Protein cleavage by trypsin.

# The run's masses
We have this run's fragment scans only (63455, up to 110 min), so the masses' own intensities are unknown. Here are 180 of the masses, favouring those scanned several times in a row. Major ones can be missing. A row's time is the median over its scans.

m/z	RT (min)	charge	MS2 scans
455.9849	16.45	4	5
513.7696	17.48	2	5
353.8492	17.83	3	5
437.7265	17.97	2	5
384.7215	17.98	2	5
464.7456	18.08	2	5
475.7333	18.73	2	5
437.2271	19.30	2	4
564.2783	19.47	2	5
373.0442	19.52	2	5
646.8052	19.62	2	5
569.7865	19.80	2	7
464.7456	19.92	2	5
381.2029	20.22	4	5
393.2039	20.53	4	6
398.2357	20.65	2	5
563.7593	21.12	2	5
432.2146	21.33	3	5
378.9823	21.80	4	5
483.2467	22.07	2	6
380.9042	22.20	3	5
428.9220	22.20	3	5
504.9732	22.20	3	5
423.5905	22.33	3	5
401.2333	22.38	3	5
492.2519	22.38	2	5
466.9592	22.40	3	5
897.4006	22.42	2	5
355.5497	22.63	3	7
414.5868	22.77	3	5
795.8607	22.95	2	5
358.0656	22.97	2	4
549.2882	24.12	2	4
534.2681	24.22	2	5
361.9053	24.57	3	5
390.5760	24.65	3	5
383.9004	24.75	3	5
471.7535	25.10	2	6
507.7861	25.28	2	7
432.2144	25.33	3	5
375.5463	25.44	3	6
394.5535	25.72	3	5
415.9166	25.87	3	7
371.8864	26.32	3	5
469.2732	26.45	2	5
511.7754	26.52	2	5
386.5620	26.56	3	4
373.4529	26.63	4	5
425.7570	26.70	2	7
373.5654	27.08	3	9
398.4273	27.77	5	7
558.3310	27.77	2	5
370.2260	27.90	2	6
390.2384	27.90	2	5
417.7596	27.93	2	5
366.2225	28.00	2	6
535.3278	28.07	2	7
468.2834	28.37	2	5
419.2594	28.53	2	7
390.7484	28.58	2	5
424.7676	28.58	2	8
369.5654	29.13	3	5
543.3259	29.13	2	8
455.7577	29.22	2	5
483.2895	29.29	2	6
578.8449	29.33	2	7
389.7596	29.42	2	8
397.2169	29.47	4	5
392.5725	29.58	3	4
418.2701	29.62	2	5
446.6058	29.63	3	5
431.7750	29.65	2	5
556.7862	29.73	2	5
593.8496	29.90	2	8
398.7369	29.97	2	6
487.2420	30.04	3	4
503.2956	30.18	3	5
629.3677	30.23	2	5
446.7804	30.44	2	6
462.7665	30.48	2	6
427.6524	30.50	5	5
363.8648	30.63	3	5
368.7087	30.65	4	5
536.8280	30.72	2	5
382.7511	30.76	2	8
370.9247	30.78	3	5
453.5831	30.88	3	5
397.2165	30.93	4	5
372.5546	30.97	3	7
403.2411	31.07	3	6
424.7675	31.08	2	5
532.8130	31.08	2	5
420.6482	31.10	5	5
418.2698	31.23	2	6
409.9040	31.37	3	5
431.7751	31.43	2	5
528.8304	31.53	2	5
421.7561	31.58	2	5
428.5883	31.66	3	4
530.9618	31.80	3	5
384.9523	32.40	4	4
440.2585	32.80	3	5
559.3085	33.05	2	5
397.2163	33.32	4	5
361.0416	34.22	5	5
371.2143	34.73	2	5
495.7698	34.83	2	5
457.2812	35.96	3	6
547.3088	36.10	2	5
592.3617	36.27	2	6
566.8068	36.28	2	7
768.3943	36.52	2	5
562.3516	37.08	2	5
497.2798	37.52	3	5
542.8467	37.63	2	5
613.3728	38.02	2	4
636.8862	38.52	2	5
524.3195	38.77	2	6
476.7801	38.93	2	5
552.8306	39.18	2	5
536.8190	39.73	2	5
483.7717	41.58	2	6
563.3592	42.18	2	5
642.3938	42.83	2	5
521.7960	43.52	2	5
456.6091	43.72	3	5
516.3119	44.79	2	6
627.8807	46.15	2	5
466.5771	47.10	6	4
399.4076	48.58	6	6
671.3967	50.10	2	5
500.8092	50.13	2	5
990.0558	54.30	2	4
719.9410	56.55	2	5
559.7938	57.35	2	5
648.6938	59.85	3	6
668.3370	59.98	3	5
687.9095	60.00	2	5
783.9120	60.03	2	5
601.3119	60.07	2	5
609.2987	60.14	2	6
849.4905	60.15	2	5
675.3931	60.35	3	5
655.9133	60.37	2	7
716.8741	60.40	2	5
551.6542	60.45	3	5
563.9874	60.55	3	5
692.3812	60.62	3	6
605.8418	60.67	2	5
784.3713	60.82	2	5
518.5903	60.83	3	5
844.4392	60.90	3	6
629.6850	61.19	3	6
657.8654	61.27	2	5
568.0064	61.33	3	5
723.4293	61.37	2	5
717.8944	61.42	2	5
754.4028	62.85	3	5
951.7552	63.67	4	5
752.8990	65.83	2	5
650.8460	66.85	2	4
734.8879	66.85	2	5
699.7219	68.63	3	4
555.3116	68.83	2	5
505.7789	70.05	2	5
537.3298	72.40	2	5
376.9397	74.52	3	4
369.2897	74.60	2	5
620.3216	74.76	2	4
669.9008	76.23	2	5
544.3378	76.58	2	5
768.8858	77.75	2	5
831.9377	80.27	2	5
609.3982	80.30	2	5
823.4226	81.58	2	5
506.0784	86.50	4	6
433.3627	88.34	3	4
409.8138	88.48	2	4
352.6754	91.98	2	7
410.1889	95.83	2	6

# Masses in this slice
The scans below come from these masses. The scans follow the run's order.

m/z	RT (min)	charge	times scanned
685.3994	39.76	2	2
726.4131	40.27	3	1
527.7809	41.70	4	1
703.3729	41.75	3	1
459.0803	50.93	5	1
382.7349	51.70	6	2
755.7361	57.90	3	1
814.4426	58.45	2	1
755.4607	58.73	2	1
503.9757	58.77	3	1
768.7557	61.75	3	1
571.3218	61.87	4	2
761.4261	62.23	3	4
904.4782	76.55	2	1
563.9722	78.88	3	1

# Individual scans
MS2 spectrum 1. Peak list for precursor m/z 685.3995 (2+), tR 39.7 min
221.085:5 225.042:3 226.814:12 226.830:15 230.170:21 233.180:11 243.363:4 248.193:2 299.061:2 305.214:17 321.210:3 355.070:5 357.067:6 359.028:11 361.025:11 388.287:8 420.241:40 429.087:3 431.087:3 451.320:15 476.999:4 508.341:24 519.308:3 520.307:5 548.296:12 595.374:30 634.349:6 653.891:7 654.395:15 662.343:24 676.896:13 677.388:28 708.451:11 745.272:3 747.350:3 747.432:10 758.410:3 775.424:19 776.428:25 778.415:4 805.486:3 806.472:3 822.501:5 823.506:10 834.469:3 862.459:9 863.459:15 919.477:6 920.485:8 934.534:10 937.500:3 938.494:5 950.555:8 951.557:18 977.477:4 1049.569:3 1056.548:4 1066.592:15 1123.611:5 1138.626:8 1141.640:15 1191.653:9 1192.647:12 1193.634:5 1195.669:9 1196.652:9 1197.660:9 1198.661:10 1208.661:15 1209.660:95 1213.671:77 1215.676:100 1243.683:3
Rank 1: (tmtpro)-DQNLSGK(tmtpro) 99%
Ions assigned: 305.214 -> intact tag; 420.241 -> b1; 451.320 -> y1; 508.341 -> y2; 520.307 -> a2; 548.296 -> b2; 595.374 -> y3; 634.349 -> a3; 662.343 -> b3; 708.451 -> y4; 747.432 -> a4; 775.424 -> b4; 822.501 -> y5; 834.469 -> a5; 862.459 -> b5; 919.477 -> b6; 950.555 -> y6

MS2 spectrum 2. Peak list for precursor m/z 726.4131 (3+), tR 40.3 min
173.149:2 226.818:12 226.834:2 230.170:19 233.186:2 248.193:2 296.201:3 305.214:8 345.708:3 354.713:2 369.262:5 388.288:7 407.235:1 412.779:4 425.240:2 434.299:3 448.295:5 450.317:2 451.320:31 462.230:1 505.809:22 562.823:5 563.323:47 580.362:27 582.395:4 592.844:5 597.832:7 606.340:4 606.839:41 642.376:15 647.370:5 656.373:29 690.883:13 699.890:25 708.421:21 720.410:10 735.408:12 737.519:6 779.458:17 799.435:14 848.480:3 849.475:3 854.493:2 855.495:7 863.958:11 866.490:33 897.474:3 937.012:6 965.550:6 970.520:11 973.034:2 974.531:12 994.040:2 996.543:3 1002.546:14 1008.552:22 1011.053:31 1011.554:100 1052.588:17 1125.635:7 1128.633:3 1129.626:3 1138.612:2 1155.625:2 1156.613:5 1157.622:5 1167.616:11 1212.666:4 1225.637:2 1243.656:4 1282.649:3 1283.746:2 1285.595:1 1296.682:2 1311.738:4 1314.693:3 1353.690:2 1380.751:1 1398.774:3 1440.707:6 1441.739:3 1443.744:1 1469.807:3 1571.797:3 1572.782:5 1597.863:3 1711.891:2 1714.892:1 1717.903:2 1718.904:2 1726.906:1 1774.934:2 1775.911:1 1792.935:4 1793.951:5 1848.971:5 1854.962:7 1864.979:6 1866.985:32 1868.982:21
Rank 1: (tmtpro)-K(tmtpro)SADDSVSAQEK(tmtpro) 99%
Ions assigned: 305.214 -> intact tag; 345.708 -> y3-H2O^2+; 354.713 -> y3^2+; 369.262 -> b1^2+; 412.779 -> b2^2+; 448.295 -> b3^2+; 451.320 -> y1; 505.809 -> b4^2+; 563.323 -> b5^2+; 580.362 -> y2; 597.832 -> b6-H2O^2+; 606.839 -> b6^2+; 647.370 -> b7-H2O^2+; 656.373 -> b7^2+; 690.883 -> b8-H2O^2+; 699.890 -> b8^2+; 708.421 -> y3; 720.410 -> precursor-H2O^3+; 735.408 -> b9^2+; 737.519 -> b1; 779.458 -> y4; 799.435 -> b10^2+; 848.480 -> y5-H2O; 863.958 -> b11^2+; 866.490 -> y5; 965.550 -> y6; 1052.588 -> y7; 1125.635 -> b5; 1167.616 -> y8; 1212.666 -> b6; 1282.649 -> y9; 1283.746 -> a7; 1311.738 -> b7; 1353.690 -> y10; 1380.751 -> b8-H2O; 1398.774 -> b8; 1440.707 -> y11; 1469.807 -> b9; 1597.863 -> b10; 1726.906 -> b11

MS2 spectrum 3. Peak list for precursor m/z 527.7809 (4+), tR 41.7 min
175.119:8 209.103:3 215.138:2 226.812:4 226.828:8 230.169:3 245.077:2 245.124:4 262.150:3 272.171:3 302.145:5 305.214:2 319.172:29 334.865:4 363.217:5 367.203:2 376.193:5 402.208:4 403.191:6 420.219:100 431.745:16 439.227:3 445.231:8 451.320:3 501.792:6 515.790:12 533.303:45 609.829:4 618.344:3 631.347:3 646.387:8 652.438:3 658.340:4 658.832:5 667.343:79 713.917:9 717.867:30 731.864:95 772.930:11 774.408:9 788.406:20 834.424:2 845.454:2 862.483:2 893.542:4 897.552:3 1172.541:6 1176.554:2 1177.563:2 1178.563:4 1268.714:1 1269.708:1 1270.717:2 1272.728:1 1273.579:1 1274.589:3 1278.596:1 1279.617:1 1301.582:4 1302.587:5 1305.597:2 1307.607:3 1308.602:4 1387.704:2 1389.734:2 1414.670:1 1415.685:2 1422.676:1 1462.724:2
Rank 1: (tmtpro)-TYRHPASTDELITGSR 99%
Ions assigned: 175.119 -> y1; 215.138 -> internal IT; 245.077 -> internal DE; 245.124 -> y2-NH3; 262.150 -> y2; 302.145 -> y3-NH3; 305.214 -> intact tag; 319.172 -> y3; 363.217 -> b3^2+; 402.208 -> y4-H2O; 403.191 -> y4-NH3; 420.219 -> y4; 431.745 -> b4^2+; 445.231 -> b9^3+; 515.790 -> b6^2+; 533.303 -> y5; 609.829 -> b8^2+; 646.387 -> y6; 658.340 -> b9-H2O^2+; 658.832 -> b9-NH3^2+; 667.343 -> b9^2+; 731.864 -> b10^2+; 788.406 -> b11^2+; 845.454 -> b4-NH3; 862.483 -> b4; 1462.724 -> b10

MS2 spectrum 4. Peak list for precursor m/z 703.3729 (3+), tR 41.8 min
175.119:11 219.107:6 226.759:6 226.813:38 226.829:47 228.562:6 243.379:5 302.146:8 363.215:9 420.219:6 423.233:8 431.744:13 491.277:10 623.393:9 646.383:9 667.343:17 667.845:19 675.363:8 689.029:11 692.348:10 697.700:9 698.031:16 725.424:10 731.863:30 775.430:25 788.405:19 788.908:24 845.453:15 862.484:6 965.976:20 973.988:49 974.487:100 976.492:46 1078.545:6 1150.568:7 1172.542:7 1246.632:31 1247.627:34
Same neutral mass as scan 3, in a different charge state and at about the same time. Recurring here: scan 3's b4, b4^2+, b9^2+, b10^2+, b11^2+, y1, y4 and y6.
Rank 1: (tmtpro)-TYRHPASTDELITGSR 99%
Ions assigned: 175.119 -> y1; 302.146 -> y3-NH3; 363.215 -> b3^2+; 420.219 -> y4; 423.233 -> b4-NH3^2+; 431.744 -> b4^2+; 646.383 -> y6; 667.343 -> b9^2+; 667.845 -> b9^2+ iso1; 692.348 -> y13^2+; 697.700 -> precursor-NH3^3+; 698.031 -> precursor-NH3^3+ iso1; 725.424 -> b3; 731.863 -> b10^2+; 775.430 -> y7; 788.405 -> b11^2+; 788.908 -> b11^2+ iso1; 845.453 -> b4-NH3; 862.484 -> b4; 1078.545 -> y10; 1246.632 -> y12; 1247.627 -> y12 iso1

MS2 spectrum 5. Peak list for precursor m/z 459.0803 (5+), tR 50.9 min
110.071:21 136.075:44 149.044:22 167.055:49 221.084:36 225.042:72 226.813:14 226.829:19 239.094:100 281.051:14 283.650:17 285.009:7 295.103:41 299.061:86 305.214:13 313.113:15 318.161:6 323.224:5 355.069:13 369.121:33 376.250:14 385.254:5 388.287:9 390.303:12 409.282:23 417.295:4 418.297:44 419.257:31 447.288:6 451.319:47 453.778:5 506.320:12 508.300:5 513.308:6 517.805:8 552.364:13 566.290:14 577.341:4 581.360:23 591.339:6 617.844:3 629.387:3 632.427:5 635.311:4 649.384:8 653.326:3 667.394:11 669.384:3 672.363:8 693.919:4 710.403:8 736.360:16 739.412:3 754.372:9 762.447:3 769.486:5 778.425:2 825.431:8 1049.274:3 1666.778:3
Rank 1: (tmtpro)-ILTHHQFVGHPLRK(tmtpro) 99%
Ions assigned: 110.071 -> immonium H; 305.214 -> intact tag; 390.303 -> a1; 409.282 -> y4^2+; 418.297 -> b1; 451.319 -> y1; 453.778 -> b5^2+; 506.320 -> y6^2+; 508.300 -> y10^3+; 517.805 -> b6^2+; 591.339 -> b7^2+; 629.387 -> y8^2+; 632.427 -> b3; 669.384 -> b9^2+; 769.486 -> b4

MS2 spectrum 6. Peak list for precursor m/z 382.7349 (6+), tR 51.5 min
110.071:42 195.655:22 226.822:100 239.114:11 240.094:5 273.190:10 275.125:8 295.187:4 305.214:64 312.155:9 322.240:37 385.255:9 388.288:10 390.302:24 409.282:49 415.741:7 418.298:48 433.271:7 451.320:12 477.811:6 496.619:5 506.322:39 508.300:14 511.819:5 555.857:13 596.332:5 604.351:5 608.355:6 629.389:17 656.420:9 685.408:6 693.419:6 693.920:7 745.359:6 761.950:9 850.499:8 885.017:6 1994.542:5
The same neutral mass as scan 5, in a different charge state. Shared peaks include scan 5's b1, y1, y4^2+, y6^2+, y8^2+ and y10^3+.
Rank 1: (tmtpro)-ILTHHQFVGHPLRK(tmtpro) 99%
Ions assigned: 110.071 -> immonium H; 239.114 -> internal TH; 273.190 -> y4^3+; 275.125 -> internal HH; 305.214 -> intact tag; 390.302 -> a1; 409.282 -> y4^2+; 418.298 -> b1; 451.320 -> y1; 477.811 -> y5^2+; 506.322 -> y6^2+; 508.300 -> y10^3+; 555.857 -> y7^2+; 629.389 -> y8^2+; 693.419 -> y9^2+; 693.920 -> y9^2+ iso1; 761.950 -> y10^2+

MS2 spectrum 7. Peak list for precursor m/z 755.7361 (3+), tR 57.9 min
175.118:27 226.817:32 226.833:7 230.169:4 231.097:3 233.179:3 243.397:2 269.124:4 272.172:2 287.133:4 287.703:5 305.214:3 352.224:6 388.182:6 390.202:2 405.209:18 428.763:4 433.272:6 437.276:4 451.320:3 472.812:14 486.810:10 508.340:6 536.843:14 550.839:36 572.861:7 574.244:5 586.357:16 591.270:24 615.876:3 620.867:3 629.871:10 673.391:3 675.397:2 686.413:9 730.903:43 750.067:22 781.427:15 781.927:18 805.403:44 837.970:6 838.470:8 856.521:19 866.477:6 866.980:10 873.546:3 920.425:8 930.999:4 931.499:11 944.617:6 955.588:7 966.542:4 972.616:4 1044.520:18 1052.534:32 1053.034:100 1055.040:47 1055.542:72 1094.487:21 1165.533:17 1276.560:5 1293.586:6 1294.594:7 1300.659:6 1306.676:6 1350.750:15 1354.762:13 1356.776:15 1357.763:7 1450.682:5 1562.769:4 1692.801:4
Rank 1: (tmtpro)-LRELGVQASSDTIGETER 99%
Ions assigned: 175.118 -> y1; 231.097 -> internal ET; 287.133 -> y2-NH3; 287.703 -> b2^2+; 305.214 -> intact tag; 352.224 -> b3^2+; 388.182 -> y3-NH3; 405.209 -> y3; 428.763 -> b5-NH3^2+; 437.276 -> b5^2+; 486.810 -> b6^2+; 550.839 -> b7^2+; 574.244 -> y5-NH3; 586.357 -> b8^2+; 591.270 -> y5; 620.867 -> b9-H2O^2+; 629.871 -> b9^2+; 673.391 -> b10^2+; 686.413 -> b3-NH3; 730.903 -> b11^2+; 750.067 -> precursor-NH3^3+; 781.427 -> b12^2+; 781.927 -> b12^2+ iso1; 805.403 -> y7; 837.970 -> b13^2+; 838.470 -> b13^2+ iso1; 856.521 -> b5-NH3; 866.477 -> b14^2+; 866.980 -> b14^2+ iso1; 873.546 -> b5; 920.425 -> y8; 930.999 -> b15^2+; 944.617 -> a6; 955.588 -> b6-NH3; 972.616 -> b6; 1094.487 -> y10; 1165.533 -> y11; 1276.560 -> y12-NH3; 1293.586 -> y12; 1294.594 -> y12 iso1; 1562.769 -> y15

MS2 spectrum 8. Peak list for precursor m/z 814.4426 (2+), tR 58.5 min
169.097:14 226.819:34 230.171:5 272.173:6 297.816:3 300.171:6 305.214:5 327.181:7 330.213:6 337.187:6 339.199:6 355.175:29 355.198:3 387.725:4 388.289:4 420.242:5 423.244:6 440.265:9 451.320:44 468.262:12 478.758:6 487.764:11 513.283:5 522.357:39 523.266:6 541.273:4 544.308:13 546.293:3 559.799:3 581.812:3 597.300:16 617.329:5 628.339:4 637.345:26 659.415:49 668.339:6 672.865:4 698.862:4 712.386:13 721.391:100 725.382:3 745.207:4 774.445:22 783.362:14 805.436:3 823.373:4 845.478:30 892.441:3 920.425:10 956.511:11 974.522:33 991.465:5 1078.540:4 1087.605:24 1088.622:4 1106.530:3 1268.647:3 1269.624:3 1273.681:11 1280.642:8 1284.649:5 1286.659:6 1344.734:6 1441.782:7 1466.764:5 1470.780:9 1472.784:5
Rank 1: SVPAWLEADHAK(tmtpro) 99%
Ions assigned: 169.097 -> b2-H2O; 272.173 -> internal WL-CO; 300.171 -> internal WL; 305.214 -> intact tag; 337.187 -> b4-H2O; 355.175 -> internal PAW; 355.198 -> b4; 451.320 -> y1; 468.262 -> internal PAWL; 478.758 -> y6-H2O^2+; 487.764 -> y6^2+; 513.283 -> a5; 522.357 -> y2; 523.266 -> b5-H2O; 541.273 -> b5; 544.308 -> y7^2+; 597.300 -> internal PAWLE; 628.339 -> y8-H2O^2+; 637.345 -> y8^2+; 659.415 -> y3; 668.339 -> internal PAWLEA; 672.865 -> y9^2+; 712.386 -> y10-H2O^2+; 721.391 -> y10^2+; 774.445 -> y4; 805.436 -> precursor-H2O^2+; 845.478 -> y5; 956.511 -> y6-H2O; 974.522 -> y6; 1087.605 -> y7; 1106.530 -> b10; 1273.681 -> y8; 1344.734 -> y9; 1441.782 -> y10

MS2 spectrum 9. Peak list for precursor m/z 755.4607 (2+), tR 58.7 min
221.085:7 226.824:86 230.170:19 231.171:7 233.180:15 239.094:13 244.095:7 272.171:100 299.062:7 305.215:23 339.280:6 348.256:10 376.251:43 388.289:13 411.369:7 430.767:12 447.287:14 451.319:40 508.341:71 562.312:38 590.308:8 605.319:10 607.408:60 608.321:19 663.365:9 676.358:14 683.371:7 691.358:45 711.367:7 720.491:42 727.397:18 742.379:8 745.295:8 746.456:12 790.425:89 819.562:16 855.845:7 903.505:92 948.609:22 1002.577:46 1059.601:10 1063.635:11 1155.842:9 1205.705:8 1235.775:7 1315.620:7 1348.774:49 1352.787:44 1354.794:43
Rank 1: (tmtpro)-AADEVIVGK(tmtpro) 99%
Ions assigned: 305.215 -> intact tag; 348.256 -> a1; 376.251 -> b1; 447.287 -> b2; 451.319 -> y1; 508.341 -> y2; 562.312 -> b3; 607.408 -> y3; 663.365 -> a4; 691.358 -> b4; 720.491 -> y4; 746.456 -> precursor-H2O^2+; 790.425 -> b5; 819.562 -> y5; 903.505 -> b6; 948.609 -> y6; 1002.577 -> b7; 1059.601 -> b8; 1063.635 -> y7

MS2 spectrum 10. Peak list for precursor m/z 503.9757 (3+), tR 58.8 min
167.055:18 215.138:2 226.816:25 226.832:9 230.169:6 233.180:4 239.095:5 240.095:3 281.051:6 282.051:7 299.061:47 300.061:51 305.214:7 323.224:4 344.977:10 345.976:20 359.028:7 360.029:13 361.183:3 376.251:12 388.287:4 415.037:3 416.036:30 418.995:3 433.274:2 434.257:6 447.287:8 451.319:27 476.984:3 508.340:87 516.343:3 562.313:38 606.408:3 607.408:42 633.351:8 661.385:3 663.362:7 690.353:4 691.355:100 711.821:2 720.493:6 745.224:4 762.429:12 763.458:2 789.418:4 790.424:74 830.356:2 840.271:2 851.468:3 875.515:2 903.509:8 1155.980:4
The same neutral mass as scan 9, at another charge and at about the same time. Recurring here: scan 9's b3, b4, b5, b6, y1, y2, y3 and y4.
Rank 1: (tmtpro)-AADEVIVGK(tmtpro) 99%
Ions assigned: 305.214 -> intact tag; 376.251 -> b1; 447.287 -> b2; 451.319 -> y1; 508.340 -> y2; 562.313 -> b3; 607.408 -> y3; 663.362 -> a4; 691.355 -> b4; 720.493 -> y4; 762.429 -> a5; 790.424 -> b5; 875.515 -> a6; 903.509 -> b6

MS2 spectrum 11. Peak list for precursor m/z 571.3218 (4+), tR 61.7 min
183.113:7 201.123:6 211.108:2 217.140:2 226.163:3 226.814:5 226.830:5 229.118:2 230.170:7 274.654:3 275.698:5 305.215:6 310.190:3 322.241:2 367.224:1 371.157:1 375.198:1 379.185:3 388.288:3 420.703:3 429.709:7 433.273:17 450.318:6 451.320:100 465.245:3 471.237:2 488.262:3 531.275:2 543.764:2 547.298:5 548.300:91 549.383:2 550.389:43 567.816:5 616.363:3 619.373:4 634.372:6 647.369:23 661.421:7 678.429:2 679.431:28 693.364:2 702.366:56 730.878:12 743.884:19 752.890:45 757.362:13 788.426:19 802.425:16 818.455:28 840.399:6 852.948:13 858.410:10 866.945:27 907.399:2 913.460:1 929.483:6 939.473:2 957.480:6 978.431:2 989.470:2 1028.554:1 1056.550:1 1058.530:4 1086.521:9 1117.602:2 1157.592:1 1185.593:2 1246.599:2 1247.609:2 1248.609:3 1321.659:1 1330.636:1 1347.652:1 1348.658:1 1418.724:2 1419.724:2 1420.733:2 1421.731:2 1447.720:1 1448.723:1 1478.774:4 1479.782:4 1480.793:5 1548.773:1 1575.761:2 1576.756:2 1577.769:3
Rank 1: (tmtpro)-QDVPSFRPGDTVEVK(tmtpro) 99%
Ions assigned: 183.113 -> internal TV-H2O; 201.123 -> internal TV; 211.108 -> internal VE-H2O; 226.163 -> y1^2+; 229.118 -> internal VE; 275.698 -> y2^2+; 305.215 -> intact tag; 371.157 -> internal PGDT; 433.273 -> b1; 451.320 -> y1; 488.262 -> internal PSFR; 531.275 -> b2-NH3; 548.300 -> b2; 550.389 -> y2; 567.816 -> b7^2+; 619.373 -> a3; 647.369 -> b3; 661.421 -> y3-H2O; 679.431 -> y3; 693.364 -> b10-H2O^2+; 702.366 -> b10^2+; 743.884 -> b11-H2O^2+; 752.890 -> b11^2+; 802.425 -> b12^2+; 818.455 -> y12^2+; 866.945 -> b13^2+; 1117.602 -> b7-NH3
Looks chimeric with: (tmtpro)-LESVAAMSQDEAR (3+), giving 375.198 -> y3; 634.372 -> b3; 907.399 -> y8; 978.431 -> y9

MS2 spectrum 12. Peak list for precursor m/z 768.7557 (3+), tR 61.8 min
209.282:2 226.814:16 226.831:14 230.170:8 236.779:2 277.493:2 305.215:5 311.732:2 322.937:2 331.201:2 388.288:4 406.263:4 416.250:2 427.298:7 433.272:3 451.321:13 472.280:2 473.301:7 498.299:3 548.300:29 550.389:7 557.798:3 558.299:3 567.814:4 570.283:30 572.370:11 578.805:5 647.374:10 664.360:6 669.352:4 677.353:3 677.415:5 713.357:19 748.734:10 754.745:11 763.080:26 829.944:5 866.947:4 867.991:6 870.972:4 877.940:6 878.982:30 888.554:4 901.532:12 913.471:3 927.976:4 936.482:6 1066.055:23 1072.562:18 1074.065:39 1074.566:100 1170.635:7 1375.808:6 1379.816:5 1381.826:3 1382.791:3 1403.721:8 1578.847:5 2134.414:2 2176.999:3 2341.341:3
Compared with scan 11, the neutral mass is about 21.99 Da heavier. Shared peaks include that scan's b1, b2, b3, b7^2+, y1 and y2. Shifted by that mass, divided by the ion's charge: that scan's b13^2+ to 877.940.
Rank 1: (tmtpro)-QDVPSFRPGDTVEVK(tmtpro) with a sodium ion in place of a proton (+21.982 Da) (unlocalised) 90%
Ions assigned: 305.215 -> intact tag; 433.272 -> b1; 451.321 -> y1; 548.300 -> b2; 550.389 -> y2; 567.814 -> b7^2+; 647.374 -> b3; 763.080 -> precursor-NH3^3+; 877.940 -> b13^2+; 878.982 -> y13^2+; 901.532 -> y5; 927.976 -> y14-NH3^2+; 936.482 -> y14^2+; 1170.635 -> y8; 1403.721 -> b10

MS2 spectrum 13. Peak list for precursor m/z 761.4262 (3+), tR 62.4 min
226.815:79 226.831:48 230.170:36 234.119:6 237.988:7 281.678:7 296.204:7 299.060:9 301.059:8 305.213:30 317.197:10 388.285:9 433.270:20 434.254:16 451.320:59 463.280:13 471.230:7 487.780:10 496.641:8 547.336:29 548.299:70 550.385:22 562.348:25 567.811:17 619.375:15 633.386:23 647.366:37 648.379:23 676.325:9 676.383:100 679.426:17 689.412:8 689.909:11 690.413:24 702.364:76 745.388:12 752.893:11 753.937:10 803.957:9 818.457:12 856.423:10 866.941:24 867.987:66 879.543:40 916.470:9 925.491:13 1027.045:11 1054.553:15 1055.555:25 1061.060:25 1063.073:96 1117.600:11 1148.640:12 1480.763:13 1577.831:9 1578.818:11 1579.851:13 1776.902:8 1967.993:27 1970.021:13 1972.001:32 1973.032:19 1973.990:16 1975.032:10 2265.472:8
Same neutral mass as scan 11, at another charge. The peaks in common include that scan's b7^2+, b10^2+, b11^2+, b13^2+, y1, y2, y3 and y12^2+.
Rank 1: (tmtpro)-QDVPSFRPGDTVEVK(tmtpro) 99%
Ions assigned: 305.213 -> intact tag; 433.270 -> b1; 451.320 -> y1; 548.299 -> b2; 550.385 -> y2; 567.811 -> b7^2+; 619.375 -> a3; 647.366 -> b3; 679.426 -> y3; 702.364 -> b10^2+; 752.893 -> b11^2+; 818.457 -> y12^2+; 866.941 -> b13^2+; 867.987 -> y13^2+; 879.543 -> y5; 916.470 -> b14^2+; 925.491 -> y14^2+; 1117.600 -> b7-NH3; 1148.640 -> y8

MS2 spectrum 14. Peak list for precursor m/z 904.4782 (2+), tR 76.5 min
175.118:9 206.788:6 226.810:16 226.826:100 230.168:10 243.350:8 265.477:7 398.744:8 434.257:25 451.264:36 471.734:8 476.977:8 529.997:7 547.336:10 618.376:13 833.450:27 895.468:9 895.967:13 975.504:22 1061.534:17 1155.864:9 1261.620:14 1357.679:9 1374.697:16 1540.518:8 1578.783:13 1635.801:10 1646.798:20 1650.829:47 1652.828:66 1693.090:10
Rank 1: (tmtpro)-ELAENNPLGDYLR 99%
Ions assigned: 175.118 -> y1; 434.257 -> b1; 451.264 -> y3; 547.336 -> b2; 618.376 -> b3; 833.450 -> y7; 895.468 -> precursor-H2O^2+; 895.967 -> precursor-NH3^2+; 975.504 -> b6; 1061.534 -> y9; 1261.620 -> y11; 1357.679 -> b10; 1374.697 -> y12

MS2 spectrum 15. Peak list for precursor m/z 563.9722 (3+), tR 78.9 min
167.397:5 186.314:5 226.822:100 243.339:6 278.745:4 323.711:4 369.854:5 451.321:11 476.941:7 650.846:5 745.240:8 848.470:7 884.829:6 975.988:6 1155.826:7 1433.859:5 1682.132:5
Rank 1: not identified

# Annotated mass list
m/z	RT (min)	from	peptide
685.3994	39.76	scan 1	(tmtpro)-DQNLSGK(tmtpro)
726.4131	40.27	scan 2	(tmtpro)-K(tmtpro)SADDSVSAQEK(tmtpro)
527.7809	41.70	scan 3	(tmtpro)-TYRHPASTDELITGSR
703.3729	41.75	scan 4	(tmtpro)-TYRHPASTDELITGSR
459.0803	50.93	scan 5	(tmtpro)-ILTHHQFVGHPLRK(tmtpro)
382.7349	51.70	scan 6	(tmtpro)-ILTHHQFVGHPLRK(tmtpro)
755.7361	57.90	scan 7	(tmtpro)-LRELGVQASSDTIGETER
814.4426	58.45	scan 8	SVPAWLEADHAK(tmtpro)
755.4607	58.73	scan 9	(tmtpro)-AADEVIVGK(tmtpro)
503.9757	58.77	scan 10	(tmtpro)-AADEVIVGK(tmtpro)
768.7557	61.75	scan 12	(tmtpro)-QDVPSFRPGDTVEVK(tmtpro) + a sodium ion in place of a proton (+21.982 Da) (site open)
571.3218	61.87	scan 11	(tmtpro)-QDVPSFRPGDTVEVK(tmtpro)
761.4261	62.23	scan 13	(tmtpro)-QDVPSFRPGDTVEVK(tmtpro)
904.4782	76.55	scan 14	(tmtpro)-ELAENNPLGDYLR
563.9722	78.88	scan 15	unknown